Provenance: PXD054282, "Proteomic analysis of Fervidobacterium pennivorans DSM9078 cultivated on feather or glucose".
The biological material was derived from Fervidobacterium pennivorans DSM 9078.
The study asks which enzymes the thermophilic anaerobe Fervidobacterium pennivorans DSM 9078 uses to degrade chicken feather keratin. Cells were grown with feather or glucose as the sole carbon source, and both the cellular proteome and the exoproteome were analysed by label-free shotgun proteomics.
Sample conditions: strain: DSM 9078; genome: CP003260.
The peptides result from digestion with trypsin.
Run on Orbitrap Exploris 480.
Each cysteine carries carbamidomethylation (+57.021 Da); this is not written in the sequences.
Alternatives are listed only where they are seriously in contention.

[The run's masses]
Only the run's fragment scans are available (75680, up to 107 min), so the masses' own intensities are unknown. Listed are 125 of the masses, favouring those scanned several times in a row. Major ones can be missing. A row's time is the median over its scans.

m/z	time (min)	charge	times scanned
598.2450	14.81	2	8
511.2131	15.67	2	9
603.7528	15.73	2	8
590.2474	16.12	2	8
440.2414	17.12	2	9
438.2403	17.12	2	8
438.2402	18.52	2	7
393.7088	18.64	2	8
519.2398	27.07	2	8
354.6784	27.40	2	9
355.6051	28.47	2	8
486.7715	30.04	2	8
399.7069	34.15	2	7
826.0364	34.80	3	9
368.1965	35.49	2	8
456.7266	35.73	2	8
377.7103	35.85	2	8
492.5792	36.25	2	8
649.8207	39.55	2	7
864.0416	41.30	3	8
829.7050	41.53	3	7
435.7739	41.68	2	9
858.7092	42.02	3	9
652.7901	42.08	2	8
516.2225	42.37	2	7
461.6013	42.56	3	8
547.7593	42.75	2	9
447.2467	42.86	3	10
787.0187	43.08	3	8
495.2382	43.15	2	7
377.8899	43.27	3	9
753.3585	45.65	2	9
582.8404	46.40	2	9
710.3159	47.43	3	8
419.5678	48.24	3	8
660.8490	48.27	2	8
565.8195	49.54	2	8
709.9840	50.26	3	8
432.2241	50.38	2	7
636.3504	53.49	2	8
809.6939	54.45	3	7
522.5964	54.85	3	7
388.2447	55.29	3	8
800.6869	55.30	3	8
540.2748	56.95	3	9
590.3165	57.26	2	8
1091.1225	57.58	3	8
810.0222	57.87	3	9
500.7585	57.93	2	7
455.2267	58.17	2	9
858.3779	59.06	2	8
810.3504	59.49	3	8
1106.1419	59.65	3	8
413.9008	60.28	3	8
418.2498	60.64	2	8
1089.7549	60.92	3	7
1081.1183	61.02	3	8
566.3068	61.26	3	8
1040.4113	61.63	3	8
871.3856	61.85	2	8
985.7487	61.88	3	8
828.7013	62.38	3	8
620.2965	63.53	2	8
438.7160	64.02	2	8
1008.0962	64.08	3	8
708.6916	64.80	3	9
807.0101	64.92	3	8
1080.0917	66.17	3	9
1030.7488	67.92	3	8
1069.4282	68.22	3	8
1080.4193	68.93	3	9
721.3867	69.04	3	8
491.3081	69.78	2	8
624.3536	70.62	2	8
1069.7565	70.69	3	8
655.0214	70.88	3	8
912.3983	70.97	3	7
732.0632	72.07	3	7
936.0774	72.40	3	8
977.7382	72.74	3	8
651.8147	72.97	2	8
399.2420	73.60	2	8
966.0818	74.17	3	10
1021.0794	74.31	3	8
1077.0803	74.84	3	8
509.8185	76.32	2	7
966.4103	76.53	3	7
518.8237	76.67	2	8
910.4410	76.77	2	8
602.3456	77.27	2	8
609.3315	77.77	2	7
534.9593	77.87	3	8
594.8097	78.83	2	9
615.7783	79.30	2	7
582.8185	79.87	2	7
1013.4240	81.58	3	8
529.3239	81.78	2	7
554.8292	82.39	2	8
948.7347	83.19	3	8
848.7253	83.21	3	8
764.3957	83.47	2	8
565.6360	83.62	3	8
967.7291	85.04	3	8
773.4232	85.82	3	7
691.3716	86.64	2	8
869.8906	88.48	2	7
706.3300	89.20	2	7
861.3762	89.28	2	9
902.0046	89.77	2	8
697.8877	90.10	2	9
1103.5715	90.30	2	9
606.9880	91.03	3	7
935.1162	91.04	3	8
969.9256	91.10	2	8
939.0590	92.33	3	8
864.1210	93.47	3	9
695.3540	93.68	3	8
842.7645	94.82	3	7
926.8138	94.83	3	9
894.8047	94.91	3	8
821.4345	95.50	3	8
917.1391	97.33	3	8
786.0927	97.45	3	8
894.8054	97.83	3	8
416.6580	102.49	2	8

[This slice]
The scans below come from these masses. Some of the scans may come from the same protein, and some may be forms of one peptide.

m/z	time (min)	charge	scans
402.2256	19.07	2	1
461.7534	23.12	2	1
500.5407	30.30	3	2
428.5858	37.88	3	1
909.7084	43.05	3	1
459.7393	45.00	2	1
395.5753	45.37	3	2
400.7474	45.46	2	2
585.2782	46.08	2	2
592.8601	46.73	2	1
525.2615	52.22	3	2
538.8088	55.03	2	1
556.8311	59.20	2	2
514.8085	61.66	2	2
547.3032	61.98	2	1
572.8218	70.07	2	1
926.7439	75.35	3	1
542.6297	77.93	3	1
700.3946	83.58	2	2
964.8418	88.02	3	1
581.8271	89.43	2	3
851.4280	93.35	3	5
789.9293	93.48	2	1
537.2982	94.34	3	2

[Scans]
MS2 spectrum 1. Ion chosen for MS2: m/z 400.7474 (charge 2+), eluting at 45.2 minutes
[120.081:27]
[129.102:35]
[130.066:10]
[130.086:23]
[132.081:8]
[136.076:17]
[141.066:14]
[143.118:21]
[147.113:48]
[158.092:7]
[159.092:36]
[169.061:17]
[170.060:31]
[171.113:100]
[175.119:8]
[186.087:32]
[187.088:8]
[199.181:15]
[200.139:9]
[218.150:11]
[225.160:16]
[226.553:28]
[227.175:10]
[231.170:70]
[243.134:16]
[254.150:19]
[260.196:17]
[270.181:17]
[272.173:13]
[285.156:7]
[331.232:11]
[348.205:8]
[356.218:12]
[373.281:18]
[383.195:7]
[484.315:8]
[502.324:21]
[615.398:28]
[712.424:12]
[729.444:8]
Putative peptide: ANIELLK, 90%; else ANLEILK, 5%
The I/L forms fit the peaks equally well.
Peak identities (best match): 147.113 -> y1 | 129.102 -> y1-H2O | 186.087 -> b2 | 130.086 -> y1-NH3 | 502.324 -> y4 | 373.281 -> y3 | 260.196 -> y2 | 169.061 -> b2-NH3 | 712.424 -> y6-NH3 | 356.218 -> y6-H2O(2+) | 484.315 -> y4-H2O | 729.444 -> y6 | 158.092 -> a2

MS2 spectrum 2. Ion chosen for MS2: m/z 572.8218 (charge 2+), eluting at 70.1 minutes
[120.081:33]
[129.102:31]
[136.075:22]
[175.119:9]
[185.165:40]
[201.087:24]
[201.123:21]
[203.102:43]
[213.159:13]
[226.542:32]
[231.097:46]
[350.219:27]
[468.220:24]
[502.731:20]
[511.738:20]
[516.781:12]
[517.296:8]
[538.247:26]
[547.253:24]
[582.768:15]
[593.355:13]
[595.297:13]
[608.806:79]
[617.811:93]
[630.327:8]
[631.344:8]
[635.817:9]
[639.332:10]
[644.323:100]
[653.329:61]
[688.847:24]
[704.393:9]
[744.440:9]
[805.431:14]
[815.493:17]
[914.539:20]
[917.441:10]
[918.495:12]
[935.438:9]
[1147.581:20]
Putative peptide: TEVAINWALK, 90%
Peak identities: 231.097 -> b2 | 203.102 -> a2 | 129.102 -> y1-H2O | 914.539 -> y8 | 815.493 -> y7 | 744.440 -> y6 | 631.344 -> y5

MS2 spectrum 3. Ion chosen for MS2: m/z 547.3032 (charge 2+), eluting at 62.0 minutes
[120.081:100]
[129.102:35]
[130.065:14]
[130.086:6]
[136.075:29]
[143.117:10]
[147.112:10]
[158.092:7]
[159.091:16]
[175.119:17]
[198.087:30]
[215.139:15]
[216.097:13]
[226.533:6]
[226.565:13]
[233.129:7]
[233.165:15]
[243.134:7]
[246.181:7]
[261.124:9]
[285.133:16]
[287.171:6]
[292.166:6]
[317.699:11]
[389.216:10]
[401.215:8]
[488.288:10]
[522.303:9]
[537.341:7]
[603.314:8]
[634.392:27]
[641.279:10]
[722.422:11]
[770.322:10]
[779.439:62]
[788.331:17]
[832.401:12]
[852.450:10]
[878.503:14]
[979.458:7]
Putative peptide: GSAVGSLLAYR, 99%
Peak identities: 779.439 -> y7 | 198.087 -> b3-H2O | 136.075 -> immonium Y | 175.119 -> y1 | 878.503 -> y8 | 216.097 -> b3 | 722.422 -> y6 | 522.303 -> y4 | 158.092 -> y1-NH3

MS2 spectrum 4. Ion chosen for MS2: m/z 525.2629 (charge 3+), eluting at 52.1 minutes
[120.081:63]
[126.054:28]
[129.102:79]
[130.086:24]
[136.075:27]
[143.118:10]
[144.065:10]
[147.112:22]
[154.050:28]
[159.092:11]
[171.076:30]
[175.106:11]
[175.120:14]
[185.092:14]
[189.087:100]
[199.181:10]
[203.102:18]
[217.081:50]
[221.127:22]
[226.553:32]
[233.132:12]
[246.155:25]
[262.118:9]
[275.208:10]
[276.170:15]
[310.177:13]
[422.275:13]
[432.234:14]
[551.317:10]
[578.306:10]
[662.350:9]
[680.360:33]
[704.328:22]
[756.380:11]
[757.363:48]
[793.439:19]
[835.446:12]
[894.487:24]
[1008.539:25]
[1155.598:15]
Putative peptide: SETTFNTLEEFKK, 99%
Peak identities: 189.087 -> a2 | 129.102 -> y1-H2O | 120.081 -> immonium F | 217.081 -> b2 | 680.360 -> y5 | 1008.539 -> y8 | 130.086 -> y1-NH3 | 894.487 -> y7 | 147.112 -> y1 | 793.439 -> y6 | 203.102 -> int. TT | 1155.598 -> y9 | 276.170 -> int. FK | 185.092 -> int. TT-H2O | 422.275 -> y3 | 175.106 -> int. TT-CO | 275.208 -> y2 | 551.317 -> y4 | 578.306 -> y9(2+) | 262.118 -> int. FN | 662.350 -> y5-H2O

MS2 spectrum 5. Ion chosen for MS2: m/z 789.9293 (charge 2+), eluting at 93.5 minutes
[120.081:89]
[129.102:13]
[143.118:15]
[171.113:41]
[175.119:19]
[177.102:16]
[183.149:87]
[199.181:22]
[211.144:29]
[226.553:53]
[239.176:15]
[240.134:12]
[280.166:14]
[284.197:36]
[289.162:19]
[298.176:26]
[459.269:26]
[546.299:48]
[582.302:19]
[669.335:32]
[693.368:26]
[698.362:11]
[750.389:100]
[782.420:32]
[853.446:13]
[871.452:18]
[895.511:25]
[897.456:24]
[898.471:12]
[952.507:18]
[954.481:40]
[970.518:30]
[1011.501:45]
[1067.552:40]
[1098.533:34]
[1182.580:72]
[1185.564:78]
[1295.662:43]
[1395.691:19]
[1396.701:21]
Putative peptide: VAIIDGDIISPYFR, 99%
Peak identities: 120.081 -> immonium F | 1182.580 -> y10 | 1295.662 -> y11 | 171.113 -> b2 | 1067.552 -> y9 | 284.197 -> b3 | 669.335 -> y5 | 782.420 -> y6 | 298.176 -> int. ISP | 895.511 -> y7 | 175.119 -> y1 | 582.302 -> y4 | 143.118 -> a2 | 280.166 -> int. ISP-H2O

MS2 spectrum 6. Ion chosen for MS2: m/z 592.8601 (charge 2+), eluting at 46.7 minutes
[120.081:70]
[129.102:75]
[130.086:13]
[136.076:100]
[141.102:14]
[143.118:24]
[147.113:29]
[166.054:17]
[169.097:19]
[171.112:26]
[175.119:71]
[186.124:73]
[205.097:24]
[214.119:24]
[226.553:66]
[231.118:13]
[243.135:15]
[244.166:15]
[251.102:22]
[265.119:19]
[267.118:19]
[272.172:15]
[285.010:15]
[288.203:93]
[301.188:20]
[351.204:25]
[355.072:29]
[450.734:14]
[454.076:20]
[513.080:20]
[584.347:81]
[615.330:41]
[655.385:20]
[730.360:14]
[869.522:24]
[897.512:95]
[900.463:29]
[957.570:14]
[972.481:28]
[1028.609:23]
Putative peptide: RAVNTLLEIR, 99%
Peak identities: 897.512 -> b8 | 288.203 -> y2 | 584.347 -> precursor-NH3(2+) | 175.119 -> y1 | 869.522 -> a8 | 1028.609 -> y9 | 655.385 -> b6 | 957.570 -> y8

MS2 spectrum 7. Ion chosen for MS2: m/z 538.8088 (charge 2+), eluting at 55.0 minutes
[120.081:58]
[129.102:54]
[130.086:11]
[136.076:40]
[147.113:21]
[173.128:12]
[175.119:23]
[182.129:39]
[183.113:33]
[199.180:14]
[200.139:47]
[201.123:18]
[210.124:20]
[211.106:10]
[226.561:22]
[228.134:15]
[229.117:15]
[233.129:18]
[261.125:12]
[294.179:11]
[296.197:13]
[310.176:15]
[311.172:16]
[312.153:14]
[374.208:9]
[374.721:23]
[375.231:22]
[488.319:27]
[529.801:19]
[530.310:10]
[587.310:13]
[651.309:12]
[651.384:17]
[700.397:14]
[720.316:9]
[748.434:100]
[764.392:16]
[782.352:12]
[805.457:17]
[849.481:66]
Putative peptide: QVTPYLLSR, 99%
Peak identities: 748.434 -> y6 | 849.481 -> y7 | 200.139 -> a2 | 136.076 -> immonium Y | 183.113 -> int. VT-H2O | 488.319 -> y4 | 374.721 -> y6(2+) | 175.119 -> y1 | 375.231 -> y3 | 210.124 -> b2-H2O | 529.801 -> precursor-H2O(2+) | 233.129 -> int. PY-CO | 201.123 -> int. VT | 651.384 -> y5 | 311.172 -> b3-H2O | 228.134 -> b2 | 312.153 -> b3-NH3 | 173.128 -> int. VT-CO | 261.125 -> int. PY | 211.106 -> b2-NH3 | 374.208 -> int. PYL

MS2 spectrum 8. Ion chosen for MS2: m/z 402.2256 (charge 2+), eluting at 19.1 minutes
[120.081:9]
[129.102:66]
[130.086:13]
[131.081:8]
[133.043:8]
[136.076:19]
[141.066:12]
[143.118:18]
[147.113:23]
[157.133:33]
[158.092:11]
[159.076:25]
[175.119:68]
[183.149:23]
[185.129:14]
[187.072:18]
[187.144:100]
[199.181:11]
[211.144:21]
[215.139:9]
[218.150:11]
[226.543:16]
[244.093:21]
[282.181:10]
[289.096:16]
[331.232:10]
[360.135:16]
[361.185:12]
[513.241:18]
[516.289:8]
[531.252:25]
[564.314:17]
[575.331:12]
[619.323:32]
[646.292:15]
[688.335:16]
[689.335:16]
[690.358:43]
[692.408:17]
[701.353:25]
Putative peptide: LACQIAK, 99%
Peak identities: 129.102 -> y1-H2O | 690.358 -> y6 | 157.133 -> a2 | 619.323 -> y5 | 147.113 -> y1 | 360.135 -> int. ACQ | 185.129 -> b2 | 130.086 -> y1-NH3 | 218.150 -> y2 | 331.232 -> y3 | 133.043 -> immonium C(cam)

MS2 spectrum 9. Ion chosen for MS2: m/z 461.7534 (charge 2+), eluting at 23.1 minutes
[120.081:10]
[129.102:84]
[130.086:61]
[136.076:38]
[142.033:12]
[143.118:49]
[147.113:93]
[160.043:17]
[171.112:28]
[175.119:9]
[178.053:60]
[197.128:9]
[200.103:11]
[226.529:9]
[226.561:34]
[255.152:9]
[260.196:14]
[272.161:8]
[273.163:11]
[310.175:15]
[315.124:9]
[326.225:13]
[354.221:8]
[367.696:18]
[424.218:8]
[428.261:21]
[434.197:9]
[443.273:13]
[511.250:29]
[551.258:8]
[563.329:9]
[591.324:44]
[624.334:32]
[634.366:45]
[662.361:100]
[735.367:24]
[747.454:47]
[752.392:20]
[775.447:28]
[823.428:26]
Putative peptide: VAQLSNYK, 99%
Peak identities: 147.113 -> y1 | 129.102 -> y1-H2O | 130.086 -> y1-NH3 | 143.118 -> a2 | 136.076 -> immonium Y | 624.334 -> y5 | 511.250 -> y4 | 171.112 -> b2 | 823.428 -> y7 | 735.367 -> y6-NH3 | 752.392 -> y6 | 367.696 -> y6-H2O(2+) | 310.175 -> y2 | 200.103 -> int. AQ | 424.218 -> y3

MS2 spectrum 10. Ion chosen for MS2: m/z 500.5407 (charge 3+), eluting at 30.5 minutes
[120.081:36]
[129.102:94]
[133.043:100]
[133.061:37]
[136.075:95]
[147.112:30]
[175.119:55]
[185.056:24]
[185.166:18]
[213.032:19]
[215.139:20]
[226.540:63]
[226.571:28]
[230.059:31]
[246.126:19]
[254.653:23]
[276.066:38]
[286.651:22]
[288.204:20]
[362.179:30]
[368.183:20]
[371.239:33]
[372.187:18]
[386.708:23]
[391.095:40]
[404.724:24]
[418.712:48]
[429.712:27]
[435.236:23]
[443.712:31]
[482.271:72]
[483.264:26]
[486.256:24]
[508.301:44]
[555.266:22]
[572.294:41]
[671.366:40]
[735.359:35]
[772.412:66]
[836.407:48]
Putative peptide: CDDCITYHM[Oxidation]IR, 99%
Peak identities: 133.043 -> a1 | 136.075 -> immonium Y | 772.412 -> y6-CH4SO | 175.119 -> y1 | 836.407 -> y6 | 418.712 -> y6(2+) | 508.301 -> y4-CH4SO | 572.294 -> y4 | 671.366 -> y5-CH4SO | 391.095 -> b3 | 276.066 -> b2 | 735.359 -> y5 | 371.239 -> y3-CH4SO | 386.708 -> y6-CH4SO(2+) | 254.653 -> y4-CH4SO(2+) | 435.236 -> y3 | 555.266 -> y8(2+) | 286.651 -> y4(2+) | 215.139 -> int. IT | 288.204 -> y2 | 368.183 -> y5(2+)

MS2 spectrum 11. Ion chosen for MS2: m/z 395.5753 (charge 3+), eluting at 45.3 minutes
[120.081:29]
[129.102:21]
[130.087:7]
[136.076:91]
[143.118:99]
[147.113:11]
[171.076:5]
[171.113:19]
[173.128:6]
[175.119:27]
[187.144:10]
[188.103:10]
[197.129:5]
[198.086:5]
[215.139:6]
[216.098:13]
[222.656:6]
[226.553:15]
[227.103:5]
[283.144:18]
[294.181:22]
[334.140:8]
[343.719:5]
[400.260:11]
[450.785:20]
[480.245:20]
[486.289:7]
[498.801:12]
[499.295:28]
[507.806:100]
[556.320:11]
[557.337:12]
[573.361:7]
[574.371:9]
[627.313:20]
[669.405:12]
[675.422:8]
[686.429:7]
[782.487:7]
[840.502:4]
Putative peptide: AVNTLLEIRR, 99%
Peak identities: 507.806 -> y8(2+) | 143.118 -> a2 | 175.119 -> y1 | 450.785 -> y7(2+) | 171.113 -> b2 | 216.098 -> int. NT | 669.405 -> y5-NH3 | 557.337 -> y9(2+) | 498.801 -> y8-H2O(2+) | 556.320 -> y4-NH3 | 400.260 -> y6(2+) | 187.144 -> int. TL-CO | 188.103 -> int. NT-CO | 686.429 -> y5 | 782.487 -> y6-NH3 | 215.139 -> int. TL | 222.656 -> y3(2+) | 197.129 -> int. TL-H2O | 198.086 -> int. NT-H2O | 343.719 -> y5(2+)

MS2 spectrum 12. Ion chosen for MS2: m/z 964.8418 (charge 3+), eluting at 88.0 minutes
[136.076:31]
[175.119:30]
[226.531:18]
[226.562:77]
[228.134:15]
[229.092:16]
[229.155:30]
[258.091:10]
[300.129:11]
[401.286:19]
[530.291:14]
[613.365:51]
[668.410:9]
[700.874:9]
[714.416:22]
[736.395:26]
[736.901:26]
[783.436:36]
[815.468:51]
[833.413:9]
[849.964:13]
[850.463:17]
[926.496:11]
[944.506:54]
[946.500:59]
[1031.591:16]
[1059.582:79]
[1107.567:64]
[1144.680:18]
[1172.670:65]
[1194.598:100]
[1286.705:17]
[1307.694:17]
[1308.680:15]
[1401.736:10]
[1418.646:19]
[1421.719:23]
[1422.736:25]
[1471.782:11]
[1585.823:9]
Putative peptide: IARVEVDYLINNANLSYETTPDIIR, 99%
Peak identities: 1194.598 -> y10 | 1059.582 -> b9 | 1172.670 -> b10 | 1107.567 -> y9 | 946.500 -> b8 | 944.506 -> y8 | 613.365 -> y5 | 815.468 -> y7 | 783.436 -> b7 | 136.076 -> immonium Y | 175.119 -> y1 | 736.395 -> b13(2+) | 736.901 -> b13(2+) M+1 | 1421.719 -> y12 | 714.416 -> y6 | 401.286 -> y3 | 1286.705 -> b11 | 1307.694 -> y11 | 850.463 -> b15(2+) M+1 | 1031.591 -> a9 | 229.092 -> int. NN | 228.134 -> int. IN | 530.291 -> b9(2+) | 849.964 -> b15(2+) | 300.129 -> int. NNA | 1471.782 -> b13 | 926.496 -> y8-H2O | 1585.823 -> b14 | 700.874 -> b12(2+) | 668.410 -> b6

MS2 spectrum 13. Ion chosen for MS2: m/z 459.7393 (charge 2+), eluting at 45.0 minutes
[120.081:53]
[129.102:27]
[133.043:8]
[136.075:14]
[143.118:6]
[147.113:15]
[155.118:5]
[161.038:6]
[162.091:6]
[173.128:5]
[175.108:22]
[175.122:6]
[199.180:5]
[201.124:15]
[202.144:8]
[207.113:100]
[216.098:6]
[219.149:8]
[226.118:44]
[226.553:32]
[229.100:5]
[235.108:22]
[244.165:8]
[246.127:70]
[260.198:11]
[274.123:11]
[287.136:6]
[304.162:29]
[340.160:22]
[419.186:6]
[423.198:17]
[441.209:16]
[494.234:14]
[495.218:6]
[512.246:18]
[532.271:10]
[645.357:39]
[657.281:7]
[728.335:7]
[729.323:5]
Putative peptide: CILLDER, 98%
Peak identities: 246.127 -> a2 | 645.357 -> y5 | 304.162 -> y2 | 274.123 -> b2 | 532.271 -> y4 | 133.043 -> a1 | 175.122 -> y1 | 419.186 -> y3 | 287.136 -> y2-NH3

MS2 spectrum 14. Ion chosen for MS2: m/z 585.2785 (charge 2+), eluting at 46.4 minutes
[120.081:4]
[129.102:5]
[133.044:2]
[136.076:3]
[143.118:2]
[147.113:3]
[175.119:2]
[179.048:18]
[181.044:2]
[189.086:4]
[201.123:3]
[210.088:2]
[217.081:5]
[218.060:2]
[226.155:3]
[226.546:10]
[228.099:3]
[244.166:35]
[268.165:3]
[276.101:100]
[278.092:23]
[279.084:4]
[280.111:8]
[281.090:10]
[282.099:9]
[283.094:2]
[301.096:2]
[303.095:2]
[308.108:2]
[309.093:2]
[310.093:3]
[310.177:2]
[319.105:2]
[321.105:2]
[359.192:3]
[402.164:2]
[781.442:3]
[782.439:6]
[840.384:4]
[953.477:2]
Putative peptide: SEIGCVVDYK, 60%
Peak identities: 217.081 -> b2 | 129.102 -> y1-H2O | 189.086 -> a2 | 840.384 -> y7 | 136.076 -> immonium Y | 147.113 -> y1 | 310.177 -> y2 | 953.477 -> y8 | 133.044 -> immonium C(cam)

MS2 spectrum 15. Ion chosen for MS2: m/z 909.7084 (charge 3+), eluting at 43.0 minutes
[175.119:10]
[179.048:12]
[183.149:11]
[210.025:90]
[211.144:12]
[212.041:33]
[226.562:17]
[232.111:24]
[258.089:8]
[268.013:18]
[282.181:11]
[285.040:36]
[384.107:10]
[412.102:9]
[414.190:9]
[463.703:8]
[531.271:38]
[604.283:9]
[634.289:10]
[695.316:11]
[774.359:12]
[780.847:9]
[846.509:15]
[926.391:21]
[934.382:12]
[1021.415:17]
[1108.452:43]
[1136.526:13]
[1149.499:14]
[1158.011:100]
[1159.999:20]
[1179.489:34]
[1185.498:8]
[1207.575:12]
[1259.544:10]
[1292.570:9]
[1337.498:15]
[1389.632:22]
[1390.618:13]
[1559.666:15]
Putative peptide: unassigned

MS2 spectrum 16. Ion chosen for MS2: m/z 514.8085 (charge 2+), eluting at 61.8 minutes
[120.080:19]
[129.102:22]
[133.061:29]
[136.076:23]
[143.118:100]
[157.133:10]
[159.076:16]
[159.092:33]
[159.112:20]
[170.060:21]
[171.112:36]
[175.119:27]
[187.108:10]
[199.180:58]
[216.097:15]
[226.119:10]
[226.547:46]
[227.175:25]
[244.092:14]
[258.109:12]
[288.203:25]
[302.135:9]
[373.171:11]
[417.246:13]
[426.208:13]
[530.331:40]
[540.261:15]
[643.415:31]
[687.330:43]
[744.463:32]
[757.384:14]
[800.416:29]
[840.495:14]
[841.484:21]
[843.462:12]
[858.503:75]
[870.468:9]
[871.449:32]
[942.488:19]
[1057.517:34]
Against scan 11, the neutral mass is about 156.10 Da lighter. Shared peaks include scan 11's b2 and y1. Shifted by that mass: scan 11's y5 to 530.331 (y4 here).
Putative peptide: AVNTLLEIR, 99%
Peak identities: 143.118 -> a2 | 858.503 -> y7 | 530.331 -> y4 | 171.112 -> b2 | 744.463 -> y6 | 643.415 -> y5 | 175.119 -> y1 | 288.203 -> y2 | 841.484 -> y7-NH3 | 840.495 -> y7-H2O | 417.246 -> y3
Probable co-eluting peptide: ILASVDAAIFNHNR/3 at m/z 514.28, with 227.175 -> b2 | 540.261 -> y4 | 687.330 -> y5 | 800.416 -> y6 | 871.449 -> y7 | 942.488 -> y8 | 1057.517 -> y9

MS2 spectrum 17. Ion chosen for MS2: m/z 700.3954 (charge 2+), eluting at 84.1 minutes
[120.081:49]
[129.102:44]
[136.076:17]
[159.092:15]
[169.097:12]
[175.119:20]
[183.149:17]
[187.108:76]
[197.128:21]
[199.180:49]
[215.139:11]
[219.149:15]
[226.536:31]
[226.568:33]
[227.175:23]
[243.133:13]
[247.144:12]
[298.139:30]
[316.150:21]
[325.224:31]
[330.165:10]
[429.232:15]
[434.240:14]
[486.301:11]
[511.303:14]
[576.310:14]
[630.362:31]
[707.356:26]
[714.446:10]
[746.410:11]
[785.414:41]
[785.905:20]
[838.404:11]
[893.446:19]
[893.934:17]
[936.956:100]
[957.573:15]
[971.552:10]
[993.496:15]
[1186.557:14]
Putative peptide: VSEIIEVPVKWT, 85%
Peak identities: 187.108 -> b2 | 630.362 -> y5 | 325.224 -> int. PVK | 298.139 -> b3-H2O | 316.150 -> b3 | 159.092 -> immonium W | 429.232 -> b4 | 511.303 -> int. PVKW | 434.240 -> y3 | 169.097 -> b2-H2O | 330.165 -> int. SEI | 971.552 -> y8

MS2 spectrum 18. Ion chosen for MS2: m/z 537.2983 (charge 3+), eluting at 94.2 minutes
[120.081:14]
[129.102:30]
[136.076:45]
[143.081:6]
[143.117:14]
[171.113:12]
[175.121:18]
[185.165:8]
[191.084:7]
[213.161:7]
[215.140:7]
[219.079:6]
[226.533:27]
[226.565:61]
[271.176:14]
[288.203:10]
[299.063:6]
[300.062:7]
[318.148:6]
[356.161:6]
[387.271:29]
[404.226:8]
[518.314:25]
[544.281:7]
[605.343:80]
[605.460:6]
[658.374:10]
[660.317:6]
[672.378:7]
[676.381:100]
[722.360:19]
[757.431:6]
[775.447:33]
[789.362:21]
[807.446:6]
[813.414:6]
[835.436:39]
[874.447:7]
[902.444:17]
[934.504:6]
Putative peptide: YKELMGLVASMVLR, 98%
Peak identities: 676.381 -> y6 | 605.343 -> y5 | 136.076 -> immonium Y | 835.436 -> b7 | 775.447 -> y7 | 387.271 -> y3 | 518.314 -> y4 | 722.360 -> b6 | 175.121 -> y1 | 143.117 -> int. GL-CO | 271.176 -> y2-NH3 | 171.113 -> int. GL | 288.203 -> y2 | 658.374 -> y6-H2O | 185.165 -> int. LV-CO | 191.084 -> int. SM-CO | 213.161 -> int. LV | 757.431 -> y7-H2O | 807.446 -> a7 | 318.148 -> int. SMV | 219.079 -> int. SM | 934.504 -> b8

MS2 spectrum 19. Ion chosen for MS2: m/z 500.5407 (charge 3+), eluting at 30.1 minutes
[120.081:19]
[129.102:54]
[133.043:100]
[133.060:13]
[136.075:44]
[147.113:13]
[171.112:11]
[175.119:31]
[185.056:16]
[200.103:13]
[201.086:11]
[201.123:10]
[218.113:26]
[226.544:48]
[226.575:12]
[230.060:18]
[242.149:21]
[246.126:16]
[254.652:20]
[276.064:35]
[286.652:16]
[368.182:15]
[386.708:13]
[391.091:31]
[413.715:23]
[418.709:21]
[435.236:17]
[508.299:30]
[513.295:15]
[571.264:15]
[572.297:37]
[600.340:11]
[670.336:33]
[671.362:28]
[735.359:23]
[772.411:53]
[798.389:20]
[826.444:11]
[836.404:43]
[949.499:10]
The same precursor as scan 10 and at about the same time. The peaks in common include that scan's y1, y3, y4, y4(2+), y5, y5(2+), y6 and y6(2+).
Putative peptide: CDDCITYHM[Oxidation]IR, 99%
Peak identities: 133.043 -> a1 | 772.411 -> y6-CH4SO | 136.075 -> immonium Y | 836.404 -> y6 | 572.297 -> y4 | 276.064 -> b2 | 391.091 -> b3 | 175.119 -> y1 | 508.299 -> y4-CH4SO | 671.362 -> y5-CH4SO | 735.359 -> y5 | 418.709 -> y6(2+) | 254.652 -> y4-CH4SO(2+) | 435.236 -> y3 | 286.652 -> y4(2+) | 368.182 -> y5(2+) | 386.708 -> y6-CH4SO(2+) | 949.499 -> y7

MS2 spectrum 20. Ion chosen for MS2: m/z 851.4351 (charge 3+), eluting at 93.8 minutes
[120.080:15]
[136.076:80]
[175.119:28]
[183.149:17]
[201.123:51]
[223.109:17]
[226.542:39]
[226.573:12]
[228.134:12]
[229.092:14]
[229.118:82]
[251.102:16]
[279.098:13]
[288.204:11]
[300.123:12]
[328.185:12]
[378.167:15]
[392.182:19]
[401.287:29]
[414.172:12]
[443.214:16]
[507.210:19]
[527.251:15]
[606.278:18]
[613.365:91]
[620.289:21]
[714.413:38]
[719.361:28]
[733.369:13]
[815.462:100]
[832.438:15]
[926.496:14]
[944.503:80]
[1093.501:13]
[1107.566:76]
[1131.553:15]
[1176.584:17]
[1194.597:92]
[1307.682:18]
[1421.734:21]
Relative to scan 12, this peptide measures about 340.22 Da lighter. Recurring here: that scan's y5, y6, y7, y8, y9, y10, y11 and y12. Moved by the same mass: that scan's b6 to 328.185 (b3 here), b7 to 443.214 (b4 here), b8 to 606.278 (b5 here), b9 to 719.361 (b6 here), b10 to 832.438 (b7 here).
Putative peptide: VEVDYLINNANLSYETTPDIIR, 99%
Peak identities: 815.462 -> y7 | 1194.597 -> y10 | 613.365 -> y5 | 229.118 -> b2 | 136.076 -> immonium Y | 944.503 -> y8 | 1107.566 -> y9 | 201.123 -> a2 | 714.413 -> y6 | 401.287 -> y3 | 175.119 -> y1 | 719.361 -> b6 | 1421.734 -> y12 | 507.210 -> int. EVDY | 392.182 -> int. DYL | 606.278 -> b5 | 1307.682 -> y11 | 1176.584 -> y10-H2O | 223.109 -> int. SY-CO | 251.102 -> int. SY | 443.214 -> b4 | 832.438 -> b7 | 378.167 -> int. VDY | 229.092 -> int. NN | 926.496 -> y8-H2O | 279.098 -> int. DY | 228.134 -> int. IN | 414.172 -> int. NNAN | 328.185 -> b3 | 288.204 -> y2

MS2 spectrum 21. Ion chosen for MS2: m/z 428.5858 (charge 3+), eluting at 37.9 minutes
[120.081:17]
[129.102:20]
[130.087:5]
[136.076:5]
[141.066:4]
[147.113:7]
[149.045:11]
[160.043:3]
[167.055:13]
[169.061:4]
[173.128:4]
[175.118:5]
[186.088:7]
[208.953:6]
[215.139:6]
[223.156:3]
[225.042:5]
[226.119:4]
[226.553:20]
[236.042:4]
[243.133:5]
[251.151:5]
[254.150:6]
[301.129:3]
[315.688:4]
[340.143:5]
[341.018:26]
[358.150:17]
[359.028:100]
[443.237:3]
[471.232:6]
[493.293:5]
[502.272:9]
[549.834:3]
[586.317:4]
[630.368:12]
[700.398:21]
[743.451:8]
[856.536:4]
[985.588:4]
Against scan 1, the neutral mass is about 483.26 Da heavier. Recurring here: scan 1's b2. Moved by the same mass: that scan's y1 to 630.368 (y5 here), y2 to 743.451 (y6 here), y3 to 856.536 (y7 here), y4 to 985.588 (y8 here).
Putative peptide: ANIELLKNNVR, 99%
Peak identities: 630.368 -> y5 | 502.272 -> y4 | 743.451 -> y6 | 186.088 -> b2 | 175.118 -> y1 | 493.293 -> y8(2+) | 856.536 -> y7 | 169.061 -> b2-NH3 | 315.688 -> y5(2+) | 985.588 -> y8 | 549.834 -> y9(2+)

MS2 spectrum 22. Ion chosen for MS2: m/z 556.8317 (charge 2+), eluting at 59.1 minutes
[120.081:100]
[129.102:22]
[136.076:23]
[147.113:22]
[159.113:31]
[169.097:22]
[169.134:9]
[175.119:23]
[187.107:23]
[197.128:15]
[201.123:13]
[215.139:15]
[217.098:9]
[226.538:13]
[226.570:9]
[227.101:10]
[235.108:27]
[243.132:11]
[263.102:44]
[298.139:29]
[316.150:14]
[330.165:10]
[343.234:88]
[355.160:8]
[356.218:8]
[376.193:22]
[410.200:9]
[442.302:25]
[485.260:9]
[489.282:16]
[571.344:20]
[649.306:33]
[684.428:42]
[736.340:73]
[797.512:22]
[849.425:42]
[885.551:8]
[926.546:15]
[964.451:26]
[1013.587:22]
Compared with scan 17, the neutral mass is about 287.13 Da lighter. Shared peaks include that scan's b2 and b3. Shifted by that mass: that scan's y3 to 147.113 (y1 here), y5 to 343.234 (y3 here), y8 to 684.428 (y6 here).
Putative peptide: VSEIIEVPVK, 99%
Peak identities: 343.234 -> y3 | 684.428 -> y6 | 159.113 -> a2 | 298.139 -> b3-H2O | 442.302 -> y4 | 187.107 -> b2 | 1013.587 -> y9 | 129.102 -> y1-H2O | 169.097 -> b2-H2O | 797.512 -> y7 | 147.113 -> y1 | 571.344 -> y5 | 926.546 -> y8 | 316.150 -> b3 | 330.165 -> int. SEI | 485.260 -> int. EIIE | 356.218 -> int. EII

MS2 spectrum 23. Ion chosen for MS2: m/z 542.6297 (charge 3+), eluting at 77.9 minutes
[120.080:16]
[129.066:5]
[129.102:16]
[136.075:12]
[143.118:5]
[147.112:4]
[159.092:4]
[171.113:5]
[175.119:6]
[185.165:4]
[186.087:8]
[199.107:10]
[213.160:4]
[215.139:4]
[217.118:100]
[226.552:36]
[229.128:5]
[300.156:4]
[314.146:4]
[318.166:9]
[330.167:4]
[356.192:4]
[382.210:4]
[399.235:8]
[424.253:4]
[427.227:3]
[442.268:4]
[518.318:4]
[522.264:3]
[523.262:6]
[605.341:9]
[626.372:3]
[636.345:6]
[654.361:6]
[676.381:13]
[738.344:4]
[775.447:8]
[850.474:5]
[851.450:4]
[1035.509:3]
Against scan 18, this peptide measures about 15.99 Da heavier. The peaks in common include that scan's y1, y4, y5, y6 and y7. Shifted by that mass: that scan's b6 to 738.344.
Putative peptide: YKELM[Oxidation]GLVASMVLR, 90%
Peak identities: 676.381 -> y6 | 136.075 -> immonium Y | 605.341 -> y5 | 775.447 -> y7 | 175.119 -> y1 | 851.450 -> b7 | 518.318 -> y4 | 738.344 -> b6

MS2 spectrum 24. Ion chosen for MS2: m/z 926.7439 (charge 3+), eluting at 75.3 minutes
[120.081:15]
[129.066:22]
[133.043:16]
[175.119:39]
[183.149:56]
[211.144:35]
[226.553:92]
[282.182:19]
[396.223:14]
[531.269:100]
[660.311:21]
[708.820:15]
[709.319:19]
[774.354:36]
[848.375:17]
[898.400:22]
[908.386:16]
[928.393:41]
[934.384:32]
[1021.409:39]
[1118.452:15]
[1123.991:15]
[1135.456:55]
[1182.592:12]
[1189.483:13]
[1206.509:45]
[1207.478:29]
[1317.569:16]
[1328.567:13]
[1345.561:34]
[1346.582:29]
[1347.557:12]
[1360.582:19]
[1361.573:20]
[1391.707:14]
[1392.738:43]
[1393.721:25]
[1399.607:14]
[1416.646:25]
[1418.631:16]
Putative peptide: no confident match

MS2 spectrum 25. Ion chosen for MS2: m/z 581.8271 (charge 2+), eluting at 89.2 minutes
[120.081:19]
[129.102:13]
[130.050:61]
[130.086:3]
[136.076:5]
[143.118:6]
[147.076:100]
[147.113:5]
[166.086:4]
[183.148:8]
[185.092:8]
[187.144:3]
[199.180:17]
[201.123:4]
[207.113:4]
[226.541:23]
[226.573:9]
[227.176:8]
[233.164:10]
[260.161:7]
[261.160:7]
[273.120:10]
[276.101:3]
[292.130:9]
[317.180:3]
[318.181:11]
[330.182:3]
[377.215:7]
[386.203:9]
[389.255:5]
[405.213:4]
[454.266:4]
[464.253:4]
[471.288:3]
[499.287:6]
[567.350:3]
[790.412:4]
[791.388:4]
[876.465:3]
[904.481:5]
Putative peptide: no reliable match

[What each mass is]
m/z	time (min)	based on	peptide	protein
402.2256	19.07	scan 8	LACQIAK	psuG
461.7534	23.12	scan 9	VAQLSNYK	psuG
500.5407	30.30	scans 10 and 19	CDDCITYHM[Oxidation]IR	Uncharacterized protein, gamma-carboxymuconolactone decarboxylase subunit like protein (H9UAM4)
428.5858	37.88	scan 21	ANIELLKNNVR	psuG
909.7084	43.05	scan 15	unknown	-
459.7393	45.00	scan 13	CILLDER	glmM
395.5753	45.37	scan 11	AVNTLLEIRR	Uncharacterized protein, gamma-carboxymuconolactone decarboxylase subunit like protein (H9UAM4)
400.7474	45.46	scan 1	ANIELLK	psuG
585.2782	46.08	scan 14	SEIGCVVDYK (uncertain)	glmM, if the peptide is right
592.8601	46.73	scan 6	RAVNTLLEIR	Uncharacterized protein, gamma-carboxymuconolactone decarboxylase subunit like protein (H9UAM4)
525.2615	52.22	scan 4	SETTFNTLEEFKK	Uncharacterized protein, gamma-carboxymuconolactone decarboxylase subunit like protein (H9UAM4)
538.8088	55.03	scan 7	QVTPYLLSR	psuG
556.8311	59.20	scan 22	VSEIIEVPVK	Cobalamin biosynthesis protein CobQ (H9UAE5)
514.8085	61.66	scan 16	AVNTLLEIR	Uncharacterized protein, gamma-carboxymuconolactone decarboxylase subunit like protein (H9UAM4)
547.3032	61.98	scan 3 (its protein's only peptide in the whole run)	GSAVGSLLAYR	DNA-directed DNA polymerase (H9UCF6) (rests on one peptide)
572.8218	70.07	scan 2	TEVAINWALK	Cobalamin biosynthesis protein CobQ (H9UAE5)
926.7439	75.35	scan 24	unknown	-
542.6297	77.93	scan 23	YKELM[Oxidation]GLVASMVLR	Uncharacterized protein, gamma-carboxymuconolactone decarboxylase subunit like protein (H9UAM4)
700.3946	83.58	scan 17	VSEIIEVPVKWT	Cobalamin biosynthesis protein CobQ (H9UAE5)
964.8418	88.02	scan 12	IARVEVDYLINNANLSYETTPDIIR	Cobalamin biosynthesis protein CobQ (H9UAE5)
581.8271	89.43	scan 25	unknown	-
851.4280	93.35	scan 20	VEVDYLINNANLSYETTPDIIR	Cobalamin biosynthesis protein CobQ (H9UAE5)
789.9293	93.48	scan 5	VAIIDGDIISPYFR	Cobalamin biosynthesis protein CobQ (H9UAE5)
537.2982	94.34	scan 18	YKELMGLVASMVLR	Uncharacterized protein, gamma-carboxymuconolactone decarboxylase subunit like protein (H9UAM4)

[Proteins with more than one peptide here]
- Scans 1, 7, 8, 9 and 21: 5 peptides of Pseudouridine-5'-phosphate glycosidase (psuG, H9UDN8). These scans cover residues 256-272 and 276-293 of its 302 residues.
- Scans 2, 5, 12, 17, 20 and 22: 6 peptides of Cobalamin biosynthesis protein CobQ (Ferpe_0347, H9UAE5). These scans cover residues 16-25, 33-46, 144-168 and 177-188 of its 214 residues.
- Scans 4, 6, 10, 11, 16, 18, 19 and 23: 6 peptides of Uncharacterized protein, gamma-carboxymuconolactone decarboxylase subunit like protein (Ferpe_0427, H9UAM4). These scans cover residues 2-14, 51-75 and 107-117 of its 127 residues.